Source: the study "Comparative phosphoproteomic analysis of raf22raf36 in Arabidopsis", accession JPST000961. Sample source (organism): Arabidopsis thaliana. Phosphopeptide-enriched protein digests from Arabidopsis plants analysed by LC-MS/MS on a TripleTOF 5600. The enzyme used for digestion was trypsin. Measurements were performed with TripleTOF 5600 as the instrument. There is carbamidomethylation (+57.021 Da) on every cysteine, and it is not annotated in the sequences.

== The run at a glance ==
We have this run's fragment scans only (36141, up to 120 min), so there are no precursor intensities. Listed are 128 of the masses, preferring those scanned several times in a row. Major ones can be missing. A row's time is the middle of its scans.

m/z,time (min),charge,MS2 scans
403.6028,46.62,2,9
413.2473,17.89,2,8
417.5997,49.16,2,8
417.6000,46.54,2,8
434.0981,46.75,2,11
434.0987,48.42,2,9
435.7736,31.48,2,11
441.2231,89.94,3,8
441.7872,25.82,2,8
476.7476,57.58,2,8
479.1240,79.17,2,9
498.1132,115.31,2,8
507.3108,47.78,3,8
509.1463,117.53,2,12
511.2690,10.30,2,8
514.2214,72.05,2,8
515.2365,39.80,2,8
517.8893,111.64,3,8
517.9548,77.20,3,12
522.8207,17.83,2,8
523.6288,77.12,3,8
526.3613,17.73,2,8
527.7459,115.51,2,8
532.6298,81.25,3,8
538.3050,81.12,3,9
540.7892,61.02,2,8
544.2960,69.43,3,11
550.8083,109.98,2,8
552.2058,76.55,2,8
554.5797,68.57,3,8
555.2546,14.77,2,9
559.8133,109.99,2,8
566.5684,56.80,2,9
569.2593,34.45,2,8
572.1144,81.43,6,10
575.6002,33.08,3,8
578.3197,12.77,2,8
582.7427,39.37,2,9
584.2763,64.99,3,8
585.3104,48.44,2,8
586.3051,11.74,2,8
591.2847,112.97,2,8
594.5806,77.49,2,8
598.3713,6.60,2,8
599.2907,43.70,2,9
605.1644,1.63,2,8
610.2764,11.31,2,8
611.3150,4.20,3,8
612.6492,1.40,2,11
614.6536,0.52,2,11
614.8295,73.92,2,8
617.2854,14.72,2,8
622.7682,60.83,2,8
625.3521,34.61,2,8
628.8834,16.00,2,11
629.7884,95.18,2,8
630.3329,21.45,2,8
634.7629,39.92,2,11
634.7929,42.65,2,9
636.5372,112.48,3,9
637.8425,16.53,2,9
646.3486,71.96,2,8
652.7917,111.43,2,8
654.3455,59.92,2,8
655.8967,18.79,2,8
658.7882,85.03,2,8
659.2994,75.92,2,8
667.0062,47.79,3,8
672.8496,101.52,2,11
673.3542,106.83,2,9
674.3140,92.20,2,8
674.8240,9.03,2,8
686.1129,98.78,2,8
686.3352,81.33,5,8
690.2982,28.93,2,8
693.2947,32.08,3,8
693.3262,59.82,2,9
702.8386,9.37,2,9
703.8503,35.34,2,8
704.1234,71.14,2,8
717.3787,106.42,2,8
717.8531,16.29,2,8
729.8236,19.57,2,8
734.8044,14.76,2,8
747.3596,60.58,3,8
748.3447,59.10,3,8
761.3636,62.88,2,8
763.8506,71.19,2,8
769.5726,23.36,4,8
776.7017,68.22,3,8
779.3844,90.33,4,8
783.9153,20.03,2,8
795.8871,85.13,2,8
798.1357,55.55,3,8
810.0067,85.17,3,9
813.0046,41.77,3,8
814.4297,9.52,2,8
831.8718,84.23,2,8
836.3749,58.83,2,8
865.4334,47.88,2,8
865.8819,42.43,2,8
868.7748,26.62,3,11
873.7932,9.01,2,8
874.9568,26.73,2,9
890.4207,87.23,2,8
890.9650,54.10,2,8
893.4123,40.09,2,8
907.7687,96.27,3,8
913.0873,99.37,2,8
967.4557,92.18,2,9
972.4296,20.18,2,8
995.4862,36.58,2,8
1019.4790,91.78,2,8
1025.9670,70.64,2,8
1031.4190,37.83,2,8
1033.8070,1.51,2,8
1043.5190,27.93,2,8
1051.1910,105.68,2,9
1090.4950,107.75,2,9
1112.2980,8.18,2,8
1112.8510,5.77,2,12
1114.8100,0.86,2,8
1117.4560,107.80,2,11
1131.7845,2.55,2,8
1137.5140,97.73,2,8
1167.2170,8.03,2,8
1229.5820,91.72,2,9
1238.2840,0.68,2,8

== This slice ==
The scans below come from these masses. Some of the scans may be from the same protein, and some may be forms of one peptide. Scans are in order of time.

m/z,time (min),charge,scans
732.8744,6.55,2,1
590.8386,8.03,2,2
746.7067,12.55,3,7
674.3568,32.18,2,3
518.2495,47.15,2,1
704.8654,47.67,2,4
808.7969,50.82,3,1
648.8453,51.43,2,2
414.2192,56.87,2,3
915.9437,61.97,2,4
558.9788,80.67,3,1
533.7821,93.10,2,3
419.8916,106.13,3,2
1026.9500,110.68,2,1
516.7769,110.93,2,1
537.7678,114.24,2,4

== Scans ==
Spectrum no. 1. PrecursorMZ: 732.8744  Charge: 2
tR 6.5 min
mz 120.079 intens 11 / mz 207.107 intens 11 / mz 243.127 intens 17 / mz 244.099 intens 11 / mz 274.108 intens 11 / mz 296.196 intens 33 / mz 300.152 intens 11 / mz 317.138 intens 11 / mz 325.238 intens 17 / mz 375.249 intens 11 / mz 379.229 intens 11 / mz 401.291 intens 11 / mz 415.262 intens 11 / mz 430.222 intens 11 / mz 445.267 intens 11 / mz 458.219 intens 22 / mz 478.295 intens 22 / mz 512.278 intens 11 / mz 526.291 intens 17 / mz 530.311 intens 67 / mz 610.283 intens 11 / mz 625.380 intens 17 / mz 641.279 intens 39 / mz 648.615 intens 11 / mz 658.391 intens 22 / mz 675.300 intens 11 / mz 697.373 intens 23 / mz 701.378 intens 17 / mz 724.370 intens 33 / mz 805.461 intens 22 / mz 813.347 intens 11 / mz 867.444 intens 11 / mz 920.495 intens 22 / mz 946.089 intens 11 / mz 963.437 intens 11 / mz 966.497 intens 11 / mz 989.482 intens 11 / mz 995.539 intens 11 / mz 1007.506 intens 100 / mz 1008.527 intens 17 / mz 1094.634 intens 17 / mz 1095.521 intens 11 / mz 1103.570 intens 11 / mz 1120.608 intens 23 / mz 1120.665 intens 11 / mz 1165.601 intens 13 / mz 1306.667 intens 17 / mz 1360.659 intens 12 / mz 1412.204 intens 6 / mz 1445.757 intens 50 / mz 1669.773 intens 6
Peak assignments: nothing assigned
Proposed sequence: unassigned

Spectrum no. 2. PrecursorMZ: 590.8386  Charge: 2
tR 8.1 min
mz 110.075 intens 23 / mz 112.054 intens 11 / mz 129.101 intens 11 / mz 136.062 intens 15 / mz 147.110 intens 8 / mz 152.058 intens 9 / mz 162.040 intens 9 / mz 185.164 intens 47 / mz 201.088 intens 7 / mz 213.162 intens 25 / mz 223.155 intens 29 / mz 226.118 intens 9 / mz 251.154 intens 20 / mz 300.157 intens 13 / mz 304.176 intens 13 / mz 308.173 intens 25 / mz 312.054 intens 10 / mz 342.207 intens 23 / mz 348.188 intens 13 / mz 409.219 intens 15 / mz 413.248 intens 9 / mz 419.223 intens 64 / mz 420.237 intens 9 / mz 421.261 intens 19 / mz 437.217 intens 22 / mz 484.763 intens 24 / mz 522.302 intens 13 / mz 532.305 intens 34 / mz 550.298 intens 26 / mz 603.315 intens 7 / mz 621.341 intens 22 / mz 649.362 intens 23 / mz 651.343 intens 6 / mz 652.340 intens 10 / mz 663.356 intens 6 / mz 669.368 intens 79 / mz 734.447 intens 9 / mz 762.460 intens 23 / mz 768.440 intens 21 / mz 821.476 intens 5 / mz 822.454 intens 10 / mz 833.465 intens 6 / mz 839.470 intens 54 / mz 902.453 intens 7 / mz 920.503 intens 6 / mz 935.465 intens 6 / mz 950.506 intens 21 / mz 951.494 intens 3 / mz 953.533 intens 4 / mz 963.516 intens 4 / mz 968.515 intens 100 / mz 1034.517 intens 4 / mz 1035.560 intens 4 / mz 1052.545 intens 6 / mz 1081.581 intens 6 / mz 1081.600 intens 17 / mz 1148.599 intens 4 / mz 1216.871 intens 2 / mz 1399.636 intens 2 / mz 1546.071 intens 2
Peak assignments:
ion	m/z
y1 +K	147.110
y3 +SN	348.188
y4 +A	419.223
y5 +I	532.305
y6 +H	669.368
y7 +V	768.440
y8 +A	839.470
y8++	420.237
y9 +E	968.515
y9++	484.763
y10 +L	1081.600
b2 +VL	213.162
b3 +E	342.207
b4 +A	413.248
b6 +VH	649.362
b7 +I	762.460
b9 +AS	920.503
y1-H2O	129.101
y6-NH3	652.340
y8-H2O	821.476
y8-NH3	822.454
y9-H2O	950.506
y9-NH3	951.494
a2	185.164
int EA	201.088
int EAV	300.157
int AVH	308.173
int HIAS	409.219
int EAVH	437.217
Proposed sequence: VLEAVHIASNK
How sure: 99%
Protein: Serine hydroxymethyltransferase 1, mitochondrial (SHM1, Q9SZJ5)

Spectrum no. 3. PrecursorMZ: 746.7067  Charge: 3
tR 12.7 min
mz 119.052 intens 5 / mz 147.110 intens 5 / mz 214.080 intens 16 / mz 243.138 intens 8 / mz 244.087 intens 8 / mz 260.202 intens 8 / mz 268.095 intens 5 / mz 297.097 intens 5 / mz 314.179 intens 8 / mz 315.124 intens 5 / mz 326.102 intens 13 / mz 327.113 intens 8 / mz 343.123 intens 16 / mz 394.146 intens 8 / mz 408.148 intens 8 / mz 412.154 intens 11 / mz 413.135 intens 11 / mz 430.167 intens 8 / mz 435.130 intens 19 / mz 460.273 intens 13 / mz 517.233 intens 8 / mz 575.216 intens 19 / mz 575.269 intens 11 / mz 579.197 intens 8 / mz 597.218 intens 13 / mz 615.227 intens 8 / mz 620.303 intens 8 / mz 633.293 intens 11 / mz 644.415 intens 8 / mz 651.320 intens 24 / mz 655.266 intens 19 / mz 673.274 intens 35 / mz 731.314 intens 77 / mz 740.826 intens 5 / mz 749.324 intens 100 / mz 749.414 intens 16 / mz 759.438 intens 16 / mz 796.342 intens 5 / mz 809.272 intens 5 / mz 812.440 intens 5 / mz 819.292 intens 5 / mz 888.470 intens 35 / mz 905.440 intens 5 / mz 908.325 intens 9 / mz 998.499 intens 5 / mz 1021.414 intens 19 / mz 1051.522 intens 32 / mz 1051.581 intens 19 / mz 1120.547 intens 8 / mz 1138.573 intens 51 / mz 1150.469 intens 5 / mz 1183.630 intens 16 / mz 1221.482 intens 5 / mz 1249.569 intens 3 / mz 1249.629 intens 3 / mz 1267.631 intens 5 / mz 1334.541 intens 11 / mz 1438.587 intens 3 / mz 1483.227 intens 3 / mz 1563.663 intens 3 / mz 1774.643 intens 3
Peak assignments:
ion	m/z
y1 +K	147.110
y2 +L	260.202
y4 +EA	460.273
y7 +DAI	759.438
y8 +E	888.470
y9 +Y	1051.522
y10 +S	1138.573
y11 +E	1267.631
y17++	998.499
b2 +LE	243.138
y10-H2O	1120.547
Proposed sequence: LELRRMGN(+0.98)ESYEDAIEALK
How sure: 55%
Close rivals: none of these, probability 45%
Protein: Beta carbonic anhydrase 2, chloroplastic (BCA2, P42737), if the peptide is right

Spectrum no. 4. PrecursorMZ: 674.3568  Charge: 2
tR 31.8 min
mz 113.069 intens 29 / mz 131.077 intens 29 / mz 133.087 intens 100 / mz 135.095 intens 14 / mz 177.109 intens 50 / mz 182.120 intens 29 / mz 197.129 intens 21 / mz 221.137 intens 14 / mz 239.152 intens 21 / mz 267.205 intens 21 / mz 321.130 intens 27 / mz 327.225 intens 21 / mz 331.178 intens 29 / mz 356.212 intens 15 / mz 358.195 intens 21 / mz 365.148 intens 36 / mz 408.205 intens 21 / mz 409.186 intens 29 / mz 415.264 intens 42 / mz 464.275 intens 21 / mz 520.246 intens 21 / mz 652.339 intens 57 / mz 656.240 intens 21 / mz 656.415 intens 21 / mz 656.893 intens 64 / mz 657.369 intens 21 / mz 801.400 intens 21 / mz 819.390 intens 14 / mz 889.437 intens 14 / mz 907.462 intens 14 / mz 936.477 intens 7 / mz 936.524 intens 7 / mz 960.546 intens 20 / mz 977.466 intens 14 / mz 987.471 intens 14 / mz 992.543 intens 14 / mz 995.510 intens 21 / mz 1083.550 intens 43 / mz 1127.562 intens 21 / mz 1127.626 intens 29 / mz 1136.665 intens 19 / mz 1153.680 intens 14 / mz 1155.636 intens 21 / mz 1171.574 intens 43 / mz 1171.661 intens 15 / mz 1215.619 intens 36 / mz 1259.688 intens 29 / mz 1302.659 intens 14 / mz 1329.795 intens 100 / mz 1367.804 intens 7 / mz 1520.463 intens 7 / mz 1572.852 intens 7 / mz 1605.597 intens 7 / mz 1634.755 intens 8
Peak assignments: nothing assigned
Proposed sequence: no confident match

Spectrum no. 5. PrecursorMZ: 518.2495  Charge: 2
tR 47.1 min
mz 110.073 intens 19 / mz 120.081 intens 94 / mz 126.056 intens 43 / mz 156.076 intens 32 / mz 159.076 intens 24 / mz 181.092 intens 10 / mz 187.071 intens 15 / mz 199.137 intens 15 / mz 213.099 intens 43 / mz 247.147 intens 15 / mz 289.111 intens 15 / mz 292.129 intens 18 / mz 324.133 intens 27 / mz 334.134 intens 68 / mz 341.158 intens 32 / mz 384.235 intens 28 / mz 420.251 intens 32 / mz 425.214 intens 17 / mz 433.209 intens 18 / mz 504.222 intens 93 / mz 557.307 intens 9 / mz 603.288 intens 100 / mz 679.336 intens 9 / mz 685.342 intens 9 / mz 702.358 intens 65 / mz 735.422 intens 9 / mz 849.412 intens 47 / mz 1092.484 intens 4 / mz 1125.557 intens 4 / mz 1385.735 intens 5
Peak assignments:
ion	m/z
y4	603.288
y5 +V	702.358
y6 +F	849.412
y6++	425.214
b2 +EG	187.071
b3 +F	334.134
b4 +V	433.209
y5-NH3	685.342
a2	159.076
F immonium	120.081
Proposed sequence: EGFVT(+79.97)FKK
How sure: 70%
Close rivals: none of these, probability 30%
Protein: Beta carbonic anhydrase 2, chloroplastic (BCA2, P42737), if the peptide is right

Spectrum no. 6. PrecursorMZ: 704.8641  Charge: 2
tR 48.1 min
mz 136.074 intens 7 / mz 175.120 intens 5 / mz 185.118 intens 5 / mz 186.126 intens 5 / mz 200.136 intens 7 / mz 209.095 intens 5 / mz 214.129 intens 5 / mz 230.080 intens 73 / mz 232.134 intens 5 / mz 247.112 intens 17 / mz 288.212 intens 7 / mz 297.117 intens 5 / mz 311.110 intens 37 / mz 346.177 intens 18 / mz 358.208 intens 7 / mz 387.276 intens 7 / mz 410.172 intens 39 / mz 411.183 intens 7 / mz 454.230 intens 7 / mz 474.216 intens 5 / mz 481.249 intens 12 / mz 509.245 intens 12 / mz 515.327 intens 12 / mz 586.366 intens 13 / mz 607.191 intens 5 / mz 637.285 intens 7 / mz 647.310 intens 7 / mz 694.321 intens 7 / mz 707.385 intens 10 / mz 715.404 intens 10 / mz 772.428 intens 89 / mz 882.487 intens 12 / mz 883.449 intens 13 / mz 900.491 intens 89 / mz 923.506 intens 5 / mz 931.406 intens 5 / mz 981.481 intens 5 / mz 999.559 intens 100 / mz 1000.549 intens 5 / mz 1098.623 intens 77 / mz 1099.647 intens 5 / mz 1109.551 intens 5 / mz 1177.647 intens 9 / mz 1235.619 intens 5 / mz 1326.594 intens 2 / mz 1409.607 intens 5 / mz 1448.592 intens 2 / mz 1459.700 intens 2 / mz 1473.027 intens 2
Peak assignments:
ion	m/z
y1 +R	175.120
y3 +VI	387.276
y5 +GA	515.327
y6 +A	586.366
y7 +E	715.404
y7++	358.208
y8 +G	772.428
y9 +Q	900.491
y10 +V	999.559
y11 +V	1098.623
b2 +YM(+15.99)	311.110
b3 +V	410.172
b4 +V	509.245
b6 +QG	694.321
y9-H2O	882.487
y9-NH3	883.449
b3-CH4SO	346.177
a4	481.249
int M(+15.99)V	247.112
Y immonium	136.074
Proposed sequence: YM(+15.99)VVQGEAGAVIR
How sure: 99%
Protein: Profilin-2 (PRF2, Q42418)

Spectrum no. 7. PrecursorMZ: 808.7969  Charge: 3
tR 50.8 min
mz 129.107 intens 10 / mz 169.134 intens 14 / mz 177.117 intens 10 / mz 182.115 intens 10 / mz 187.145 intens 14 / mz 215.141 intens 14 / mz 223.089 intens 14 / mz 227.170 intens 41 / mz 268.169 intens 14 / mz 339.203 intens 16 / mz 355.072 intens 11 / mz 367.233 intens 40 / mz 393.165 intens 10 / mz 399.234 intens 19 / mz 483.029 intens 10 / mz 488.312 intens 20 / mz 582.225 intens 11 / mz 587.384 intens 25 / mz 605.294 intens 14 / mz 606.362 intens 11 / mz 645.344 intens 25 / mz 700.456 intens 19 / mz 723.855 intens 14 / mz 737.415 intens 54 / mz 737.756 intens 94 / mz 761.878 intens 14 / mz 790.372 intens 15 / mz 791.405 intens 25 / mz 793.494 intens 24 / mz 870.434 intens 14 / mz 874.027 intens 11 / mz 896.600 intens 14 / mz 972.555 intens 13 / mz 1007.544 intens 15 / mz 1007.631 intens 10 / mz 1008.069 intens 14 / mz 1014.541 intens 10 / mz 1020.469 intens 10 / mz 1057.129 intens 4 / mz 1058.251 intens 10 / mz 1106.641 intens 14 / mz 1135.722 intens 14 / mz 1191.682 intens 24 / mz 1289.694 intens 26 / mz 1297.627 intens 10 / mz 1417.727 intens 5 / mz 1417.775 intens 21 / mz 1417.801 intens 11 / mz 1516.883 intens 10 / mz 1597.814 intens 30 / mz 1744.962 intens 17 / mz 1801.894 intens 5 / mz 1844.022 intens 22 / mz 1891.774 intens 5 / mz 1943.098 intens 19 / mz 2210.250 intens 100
Peak assignments:
ion	m/z
y4	488.312
y5 +V	587.384
y6 +L	700.456
y8 +PV	896.600
y11 +PES(+79.97)	1289.694
y11++	645.344
y12 +K	1417.775
y15 +EVV	1744.962
y16 +V	1844.022
y17 +V	1943.098
y20 +PVA	2210.250
b2 +TL	215.141
b10	1007.631
b11 +K	1135.722
y11-H3PO4	1191.682
a2	187.145
int PVA	268.169
Proposed sequence: TLPVAVVEVVKPES(+79.97)PVLVIVEK
How sure: 90%
Protein: Eukaryotic translation initiation factor 4B3 (EIF4B3, Q9SZP8)

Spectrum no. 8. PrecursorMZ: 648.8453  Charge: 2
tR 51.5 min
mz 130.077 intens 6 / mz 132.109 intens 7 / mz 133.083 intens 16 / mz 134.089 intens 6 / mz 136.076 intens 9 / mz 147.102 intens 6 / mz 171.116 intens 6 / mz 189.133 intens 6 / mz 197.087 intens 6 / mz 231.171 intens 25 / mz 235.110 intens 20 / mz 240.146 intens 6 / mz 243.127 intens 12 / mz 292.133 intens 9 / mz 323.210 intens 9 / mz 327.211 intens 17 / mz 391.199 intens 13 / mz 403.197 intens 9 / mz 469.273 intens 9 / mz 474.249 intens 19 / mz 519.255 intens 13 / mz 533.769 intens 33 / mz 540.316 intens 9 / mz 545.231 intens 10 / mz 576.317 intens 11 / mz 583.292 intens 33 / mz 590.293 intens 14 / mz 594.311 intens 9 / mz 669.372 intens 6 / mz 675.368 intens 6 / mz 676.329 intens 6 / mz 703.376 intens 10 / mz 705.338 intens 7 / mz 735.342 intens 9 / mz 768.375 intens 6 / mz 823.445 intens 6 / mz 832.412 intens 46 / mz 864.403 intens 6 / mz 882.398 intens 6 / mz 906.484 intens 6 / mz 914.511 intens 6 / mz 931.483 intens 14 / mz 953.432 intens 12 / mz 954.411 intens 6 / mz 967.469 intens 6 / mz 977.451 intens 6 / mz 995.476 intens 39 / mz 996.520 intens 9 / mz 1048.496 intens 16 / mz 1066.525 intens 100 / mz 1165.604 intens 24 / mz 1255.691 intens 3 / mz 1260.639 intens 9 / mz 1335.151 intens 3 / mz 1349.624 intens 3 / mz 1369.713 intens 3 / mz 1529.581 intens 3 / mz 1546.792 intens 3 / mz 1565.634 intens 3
Peak assignments:
ion	m/z
y2 +VL	231.171
y5 +EYA	594.311
y9	906.484
b2 +YA	235.110
b3 +G	292.133
b4 +V	391.199
b6 +GA	519.255
b7 +A	590.293
b8 +I	703.376
b9 +E	832.412
b10 +Y	995.476
b11 +A	1066.525
b12 +V	1165.604
b11-H2O	1048.496
Y immonium	136.076
Proposed sequence: YAGVGAAIEYAVL
How sure: 99%
Protein: Beta carbonic anhydrase 2, chloroplastic (BCA2, P42737)

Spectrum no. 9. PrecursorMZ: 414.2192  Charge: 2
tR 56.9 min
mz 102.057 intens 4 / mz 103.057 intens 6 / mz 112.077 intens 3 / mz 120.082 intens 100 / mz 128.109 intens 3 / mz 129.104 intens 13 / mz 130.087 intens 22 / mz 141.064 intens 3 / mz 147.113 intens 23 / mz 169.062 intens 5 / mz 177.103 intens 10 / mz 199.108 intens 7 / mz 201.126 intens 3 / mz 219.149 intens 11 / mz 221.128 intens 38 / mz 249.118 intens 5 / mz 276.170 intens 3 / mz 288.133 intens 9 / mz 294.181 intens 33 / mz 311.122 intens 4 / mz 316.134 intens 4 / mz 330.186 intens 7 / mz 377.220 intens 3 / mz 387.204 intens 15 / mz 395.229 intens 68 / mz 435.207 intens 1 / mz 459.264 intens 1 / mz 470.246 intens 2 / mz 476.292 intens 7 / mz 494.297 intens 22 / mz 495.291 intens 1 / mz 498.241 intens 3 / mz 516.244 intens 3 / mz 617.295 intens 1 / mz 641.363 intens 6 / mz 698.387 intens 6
Peak assignments:
ion	m/z
y1 +K	147.113
y2 +F	294.181
y3 +T	395.229
y4 +V	494.297
y5 +F	641.363
y6 +G	698.387
y1-H2O	129.104
y1-NH3	130.087
y2-H2O	276.170
y3-H2O	377.220
y4-H2O	476.292
b2-H2O	169.062
b5-H2O	516.244
F immonium	120.082
Proposed sequence: EGFVTFK
How sure: 99%
Protein: Beta carbonic anhydrase 2, chloroplastic (BCA2, P42737)

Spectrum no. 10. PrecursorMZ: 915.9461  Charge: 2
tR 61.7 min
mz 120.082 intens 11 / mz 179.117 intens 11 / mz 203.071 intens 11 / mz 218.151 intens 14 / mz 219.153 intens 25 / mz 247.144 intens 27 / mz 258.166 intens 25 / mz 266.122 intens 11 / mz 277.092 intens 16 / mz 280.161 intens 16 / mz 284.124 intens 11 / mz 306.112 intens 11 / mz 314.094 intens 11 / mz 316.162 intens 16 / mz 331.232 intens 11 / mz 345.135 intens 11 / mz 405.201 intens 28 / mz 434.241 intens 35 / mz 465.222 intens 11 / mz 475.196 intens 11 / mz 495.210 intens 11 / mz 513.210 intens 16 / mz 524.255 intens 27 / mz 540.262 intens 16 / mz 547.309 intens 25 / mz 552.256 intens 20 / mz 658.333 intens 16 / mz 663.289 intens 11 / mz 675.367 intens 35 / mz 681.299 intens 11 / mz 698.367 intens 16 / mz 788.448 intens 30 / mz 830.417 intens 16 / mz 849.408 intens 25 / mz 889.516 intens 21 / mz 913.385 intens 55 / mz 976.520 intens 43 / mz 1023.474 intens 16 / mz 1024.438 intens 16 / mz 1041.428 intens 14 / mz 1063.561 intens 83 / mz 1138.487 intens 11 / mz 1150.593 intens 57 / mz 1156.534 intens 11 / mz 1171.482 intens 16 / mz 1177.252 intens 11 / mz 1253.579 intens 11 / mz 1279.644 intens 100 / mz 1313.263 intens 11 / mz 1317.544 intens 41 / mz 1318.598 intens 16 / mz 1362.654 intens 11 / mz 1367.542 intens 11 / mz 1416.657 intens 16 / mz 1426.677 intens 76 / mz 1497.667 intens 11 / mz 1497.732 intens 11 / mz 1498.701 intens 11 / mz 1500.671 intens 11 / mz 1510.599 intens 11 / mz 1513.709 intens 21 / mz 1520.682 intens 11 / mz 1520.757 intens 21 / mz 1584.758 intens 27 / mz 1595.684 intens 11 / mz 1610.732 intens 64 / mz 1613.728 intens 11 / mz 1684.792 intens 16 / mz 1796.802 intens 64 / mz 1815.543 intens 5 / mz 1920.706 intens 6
Peak assignments:
ion	m/z
y2 +AK	218.151
y3 +I	331.232
y5 +SE	547.309
y6 +Q	675.367
y7 +I	788.448
y8 +T	889.516
y9 +S	976.520
y10 +S	1063.561
y11 +S	1150.593
y12 +E	1279.644
y13 +M(+15.99)	1426.677
y14 +A	1497.732
y15 +S	1584.758
b2 +FV	247.144
b5 +SAM(+15.99)	552.256
b6 +E	681.299
b11	1156.534
b14 +QSE	1500.671
b15 +I	1613.728
b16 +A	1684.792
y6-NH3	658.333
y15-CH4SO	1520.757
b3-H2O	316.162
b6-H2O	663.289
b11-H2O	1138.487
a2	219.153
a5	524.255
int SAM(+15.99)	306.112
F immonium	120.082
Proposed sequence: FVSAM(+15.99)ESSSTIQSEIAK
How sure: 99%
Protein: Serine hydroxymethyltransferase 1, mitochondrial (SHM1, Q9SZJ5)

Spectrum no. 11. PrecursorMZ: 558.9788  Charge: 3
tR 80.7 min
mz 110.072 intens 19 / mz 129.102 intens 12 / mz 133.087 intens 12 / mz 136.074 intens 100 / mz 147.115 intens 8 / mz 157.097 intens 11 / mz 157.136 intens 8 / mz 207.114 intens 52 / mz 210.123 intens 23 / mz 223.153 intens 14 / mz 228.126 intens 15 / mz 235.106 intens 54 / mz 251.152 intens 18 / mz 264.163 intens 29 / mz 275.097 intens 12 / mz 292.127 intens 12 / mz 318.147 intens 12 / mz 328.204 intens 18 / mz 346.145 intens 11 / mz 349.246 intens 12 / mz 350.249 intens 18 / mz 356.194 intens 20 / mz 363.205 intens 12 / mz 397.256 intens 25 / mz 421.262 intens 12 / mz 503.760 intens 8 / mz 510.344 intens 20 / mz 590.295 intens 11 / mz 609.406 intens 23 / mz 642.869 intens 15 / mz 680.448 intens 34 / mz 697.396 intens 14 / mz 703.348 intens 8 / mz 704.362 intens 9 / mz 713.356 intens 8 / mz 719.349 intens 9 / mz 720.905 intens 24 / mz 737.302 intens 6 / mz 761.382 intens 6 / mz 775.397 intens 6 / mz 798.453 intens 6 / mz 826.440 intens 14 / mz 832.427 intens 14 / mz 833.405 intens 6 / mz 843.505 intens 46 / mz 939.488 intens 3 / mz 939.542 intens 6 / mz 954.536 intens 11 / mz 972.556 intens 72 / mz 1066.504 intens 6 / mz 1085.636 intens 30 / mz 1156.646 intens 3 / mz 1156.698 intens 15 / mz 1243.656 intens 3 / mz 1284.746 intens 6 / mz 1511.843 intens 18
Compared with scan 8, the neutral mass is about 378.24 Da heavier. The peaks in common include that scan's b2, b3, b7, b9 and b11. Shifted by that mass: scan 8's y2 to 609.406 (y5 here), y5 to 972.556 (y8 here), y9 to 1284.746 (y12 here).
Peak assignments:
ion	m/z
y1 +K	147.115
y3 +HL	397.256
y4 +L	510.344
y5 +V	609.406
y6 +A	680.448
y7 +Y	843.505
y8 +E	972.556
y9 +I	1085.636
y12 +GAA	1284.746
y12++	642.869
y14++ +GV	720.905
y15 +A	1511.843
b2 +YA	235.106
b3 +G	292.127
b7	590.295
b9 +IE	832.427
b11 +YA	1066.504
y1-H2O	129.102
y8-H2O	954.536
a2	207.114
int GV	157.097
int LH	251.152
H immonium	110.072
Y immonium	136.074
Proposed sequence: YAGVGAAIEYAVLHLK
How sure: 99%
Protein: Beta carbonic anhydrase 2, chloroplastic (BCA2, P42737)

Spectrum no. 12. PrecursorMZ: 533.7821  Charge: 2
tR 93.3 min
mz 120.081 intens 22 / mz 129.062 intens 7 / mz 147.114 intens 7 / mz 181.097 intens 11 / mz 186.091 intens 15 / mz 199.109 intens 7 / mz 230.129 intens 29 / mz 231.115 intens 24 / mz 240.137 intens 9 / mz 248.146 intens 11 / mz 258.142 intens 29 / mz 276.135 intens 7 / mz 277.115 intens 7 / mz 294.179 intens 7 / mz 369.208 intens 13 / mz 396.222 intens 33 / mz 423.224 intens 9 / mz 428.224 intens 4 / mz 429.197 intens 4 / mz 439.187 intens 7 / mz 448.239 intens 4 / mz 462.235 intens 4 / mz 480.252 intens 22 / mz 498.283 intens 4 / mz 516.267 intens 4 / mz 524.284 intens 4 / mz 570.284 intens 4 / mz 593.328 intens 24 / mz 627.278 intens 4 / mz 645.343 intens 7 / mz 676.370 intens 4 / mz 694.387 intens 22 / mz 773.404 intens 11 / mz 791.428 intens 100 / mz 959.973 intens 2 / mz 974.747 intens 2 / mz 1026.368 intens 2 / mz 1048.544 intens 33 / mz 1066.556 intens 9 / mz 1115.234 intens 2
Peak assignments:
ion	m/z
y1 +K	147.114
y3 +FE	423.224
y4 +G	480.252
y5 +I	593.328
y6 +T	694.387
y7 +P	791.428
y7++	396.222
b2 +QF	276.135
y2-H2O	258.142
y4-H2O	462.235
y6-H2O	676.370
b5-NH3	570.284
b7-H2O	773.404
int PT-H2O	181.097
int PT	199.109
F immonium	120.081
Proposed sequence: QFPTIGFEK
How sure: 99%
Protein: Serine hydroxymethyltransferase 1, mitochondrial (SHM1, Q9SZJ5) (or a close relative)

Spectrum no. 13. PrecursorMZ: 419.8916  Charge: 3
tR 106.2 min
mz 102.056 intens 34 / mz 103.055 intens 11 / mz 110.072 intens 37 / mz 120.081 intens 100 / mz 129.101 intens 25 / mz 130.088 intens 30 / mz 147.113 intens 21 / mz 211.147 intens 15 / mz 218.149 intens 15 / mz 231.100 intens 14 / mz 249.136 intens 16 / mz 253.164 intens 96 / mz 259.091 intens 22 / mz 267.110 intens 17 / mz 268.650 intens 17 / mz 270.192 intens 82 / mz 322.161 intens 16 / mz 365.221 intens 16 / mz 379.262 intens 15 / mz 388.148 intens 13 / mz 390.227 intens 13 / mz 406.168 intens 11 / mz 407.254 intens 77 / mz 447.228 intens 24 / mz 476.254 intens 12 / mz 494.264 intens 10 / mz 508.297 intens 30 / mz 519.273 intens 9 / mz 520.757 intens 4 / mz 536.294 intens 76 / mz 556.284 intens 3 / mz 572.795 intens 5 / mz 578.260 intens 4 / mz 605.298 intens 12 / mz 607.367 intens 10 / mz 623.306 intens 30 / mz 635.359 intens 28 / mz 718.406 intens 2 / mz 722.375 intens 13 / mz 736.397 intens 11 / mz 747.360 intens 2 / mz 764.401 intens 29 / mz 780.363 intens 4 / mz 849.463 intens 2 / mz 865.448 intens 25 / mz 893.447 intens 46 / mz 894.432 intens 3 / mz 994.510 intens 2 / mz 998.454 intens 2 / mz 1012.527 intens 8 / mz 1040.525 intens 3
Peak assignments:
ion	m/z
y1 +K	147.113
y2 +A	218.149
y3 +F	365.221
y4 +E	494.264
y5 +E	623.306
y6 +V	722.375
y9++ +RHE	572.795
b2 +LR	270.192
b3 +H	407.254
b4 +E	536.294
b4++	268.650
b5 +V	635.359
b6 +E	764.401
b7 +E	893.447
b7++	447.228
b8 +F	1040.525
b8++	520.757
b9++ +A	556.284
y1-H2O	129.101
y1-NH3	130.088
y4-H2O	476.254
y5-H2O	605.298
b2-NH3	253.164
b3-NH3	390.227
b4-NH3	519.273
a3	379.262
a4	508.297
a5	607.367
a7	865.448
a8	1012.527
int EE	259.091
int HE	267.110
E immonium	102.056
H immonium	110.072
F immonium	120.081
Proposed sequence: LRHEVEEFAK
How sure: 99%
Protein: Serine hydroxymethyltransferase 1, mitochondrial (SHM1, Q9SZJ5)

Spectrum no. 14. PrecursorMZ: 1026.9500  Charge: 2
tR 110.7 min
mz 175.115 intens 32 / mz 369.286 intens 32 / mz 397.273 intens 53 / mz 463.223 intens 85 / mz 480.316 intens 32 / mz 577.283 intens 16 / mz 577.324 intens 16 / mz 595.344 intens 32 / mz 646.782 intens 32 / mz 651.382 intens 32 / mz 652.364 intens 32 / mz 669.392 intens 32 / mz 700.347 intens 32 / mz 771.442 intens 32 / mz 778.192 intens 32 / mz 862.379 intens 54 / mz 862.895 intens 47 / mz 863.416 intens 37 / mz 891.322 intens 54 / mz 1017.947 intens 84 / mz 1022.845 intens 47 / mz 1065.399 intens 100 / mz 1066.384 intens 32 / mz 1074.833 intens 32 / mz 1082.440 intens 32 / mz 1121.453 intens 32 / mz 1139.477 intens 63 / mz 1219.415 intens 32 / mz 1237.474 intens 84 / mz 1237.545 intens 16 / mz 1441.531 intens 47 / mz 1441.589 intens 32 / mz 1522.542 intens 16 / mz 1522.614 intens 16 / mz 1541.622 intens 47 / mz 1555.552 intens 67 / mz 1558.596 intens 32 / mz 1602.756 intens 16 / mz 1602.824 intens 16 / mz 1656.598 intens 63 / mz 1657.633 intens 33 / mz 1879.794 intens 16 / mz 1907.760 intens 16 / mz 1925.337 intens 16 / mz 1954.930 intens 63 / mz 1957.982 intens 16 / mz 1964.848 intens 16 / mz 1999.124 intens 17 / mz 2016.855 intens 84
Peak assignments:
ion	m/z
y1 +R	175.115
y5	463.223
y8 +S(+79.97)FN	891.322
y10 +SS	1065.399
y14	1441.531
y15 +N	1555.552
y16 +T	1656.598
b4	397.273
b7 +TNG	669.392
y11-H3PO4	1082.440
y12-H3PO4	1139.477
y12-H2O	1219.415
b5-H2O	480.316
b6-NH3	595.344
b7-H2O	651.382
b7-NH3	652.364
a4	369.286
precursor-H2O++	1017.947
Proposed sequence: VLALTNGFGDSSS(+79.97)FNGSSGR
How sure: 55%
Close rivals: VLALTNGFGDSS(+79.97)SFNGSSGR, probability 15%; VLALTNGFGDS(+79.97)SSFNGSSGR, probability 5%; VLALTNGFGDSSSFNGS(+79.97)SGR, probability 5%; none of these, probability 20%
The peaks do not settle the modification site.
Protein: Hyccin (At5g64090, A0A178UFA2)

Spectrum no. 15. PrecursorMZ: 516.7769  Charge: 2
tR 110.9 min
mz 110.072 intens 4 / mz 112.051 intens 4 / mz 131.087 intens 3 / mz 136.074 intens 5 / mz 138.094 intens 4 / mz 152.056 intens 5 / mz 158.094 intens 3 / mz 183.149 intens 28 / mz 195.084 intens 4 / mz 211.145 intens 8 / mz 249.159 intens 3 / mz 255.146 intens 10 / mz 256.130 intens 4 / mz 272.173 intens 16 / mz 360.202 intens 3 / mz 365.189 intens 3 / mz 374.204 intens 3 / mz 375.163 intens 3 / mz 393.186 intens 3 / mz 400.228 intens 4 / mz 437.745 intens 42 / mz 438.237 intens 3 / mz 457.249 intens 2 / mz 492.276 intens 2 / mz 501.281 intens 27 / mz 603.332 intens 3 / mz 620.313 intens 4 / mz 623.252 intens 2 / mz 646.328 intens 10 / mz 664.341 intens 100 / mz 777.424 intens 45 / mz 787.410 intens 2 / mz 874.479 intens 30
Peak assignments:
ion	m/z
y2 +PR	272.173
y3 +Q	400.228
y4 +T	501.281
y5 +Y	664.341
y6 +I	777.424
y7 +P	874.479
y7++	437.745
b3 +SAP	256.130
y1-NH3	158.094
y2-NH3	255.146
y5-H2O	646.328
int PI-CO	183.149
int PI	211.145
Y immonium	136.074
Proposed sequence: SAPIYTQPR
How sure: 99%
Protein: Glucose-1-phosphate adenylyltransferase small subunit, chloroplastic (APS1, P55228)

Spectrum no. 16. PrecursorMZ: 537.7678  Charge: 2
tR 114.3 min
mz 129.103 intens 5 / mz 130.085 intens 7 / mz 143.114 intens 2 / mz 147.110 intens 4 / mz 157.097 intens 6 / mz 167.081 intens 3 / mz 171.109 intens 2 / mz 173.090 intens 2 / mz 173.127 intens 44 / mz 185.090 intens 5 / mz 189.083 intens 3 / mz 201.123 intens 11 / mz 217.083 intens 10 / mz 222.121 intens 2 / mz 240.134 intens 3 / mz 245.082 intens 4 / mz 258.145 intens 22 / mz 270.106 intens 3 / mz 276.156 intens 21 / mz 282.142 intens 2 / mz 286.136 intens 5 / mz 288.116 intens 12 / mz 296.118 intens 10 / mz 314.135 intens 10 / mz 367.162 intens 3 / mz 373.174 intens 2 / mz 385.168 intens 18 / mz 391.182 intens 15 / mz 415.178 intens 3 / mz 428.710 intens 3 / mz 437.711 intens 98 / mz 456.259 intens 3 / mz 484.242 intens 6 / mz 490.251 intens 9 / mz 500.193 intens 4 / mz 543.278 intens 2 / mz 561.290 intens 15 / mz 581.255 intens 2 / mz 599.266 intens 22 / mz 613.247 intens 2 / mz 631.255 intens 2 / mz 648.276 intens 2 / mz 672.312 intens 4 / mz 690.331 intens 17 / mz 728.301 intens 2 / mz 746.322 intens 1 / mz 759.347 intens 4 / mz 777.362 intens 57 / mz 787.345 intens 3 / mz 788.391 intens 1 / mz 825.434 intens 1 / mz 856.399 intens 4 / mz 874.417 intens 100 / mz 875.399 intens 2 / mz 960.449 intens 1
Peak assignments:
ion	m/z
y1 +K	147.110
y2 +E	276.156
y3 +D	391.182
y4 +V	490.251
y5 +A	561.290
y6 +E	690.331
y7 +S	777.362
y8 +P	874.417
y8++	437.711
b2 +SL	201.123
y1-H2O	129.103
y1-NH3	130.085
y2-H2O	258.145
y3-H2O	373.174
y5-H2O	543.278
y6-H2O	672.312
y7-H2O	759.347
y8-H2O	856.399
y8-H2O++	428.710
a2	173.127
int SE	217.083
int PSE	314.135
int PSEAV	484.242
int PSEAVD	599.266
Proposed sequence: SLPSEAVDEK
How sure: 99%
Protein: Serine hydroxymethyltransferase 1, mitochondrial (SHM1, Q9SZJ5)

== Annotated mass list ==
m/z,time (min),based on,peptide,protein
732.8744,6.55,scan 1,not assigned,-
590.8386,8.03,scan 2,VLEAVHIASNK,SHM1
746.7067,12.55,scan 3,LELRRMGN(+0.98)ESYEDAIEALK (uncertain),"BCA2, if the peptide is right"
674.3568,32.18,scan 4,not assigned,-
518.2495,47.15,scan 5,EGFVT(+79.97)FKK (uncertain),"BCA2, if the peptide is right"
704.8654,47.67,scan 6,YM(+15.99)VVQGEAGAVIR,PRF2
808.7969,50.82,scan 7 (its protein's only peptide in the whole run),TLPVAVVEVVKPES(+79.97)PVLVIVEK,EIF4B3 (rests on one peptide)
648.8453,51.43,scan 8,YAGVGAAIEYAVL,BCA2
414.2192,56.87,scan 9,EGFVTFK,BCA2
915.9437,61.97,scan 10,FVSAM(+15.99)ESSSTIQSEIAK,SHM1
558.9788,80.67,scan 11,YAGVGAAIEYAVLHLK,BCA2
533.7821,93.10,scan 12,QFPTIGFEK,SHM1 (or a close relative)
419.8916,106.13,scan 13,LRHEVEEFAK,SHM1
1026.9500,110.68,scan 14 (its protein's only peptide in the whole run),VLALTNGFGDSSS(+79.97)FNGSSGR (site uncertain),Hyccin (A0A178UFA2) (rests on one peptide)
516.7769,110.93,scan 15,SAPIYTQPR,APS1
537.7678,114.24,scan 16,SLPSEAVDEK,SHM1

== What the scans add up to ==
- Scans 2, 10, 12, 13 and 16: 5 peptides of Serine hydroxymethyltransferase 1, mitochondrial (SHM1, Q9SZJ5). These scans cover residues 31-40, 404-414 and 475-510 of its 517 residues. 1 of the peptides could also come from a close relative.
- Scans 8, 9 and 11: 3 peptides of Beta carbonic anhydrase 2, chloroplastic (BCA2, P42737). These scans cover residues 129-135 and 198-213 of its 331 residues. Scans 3 and 5 may belong here too.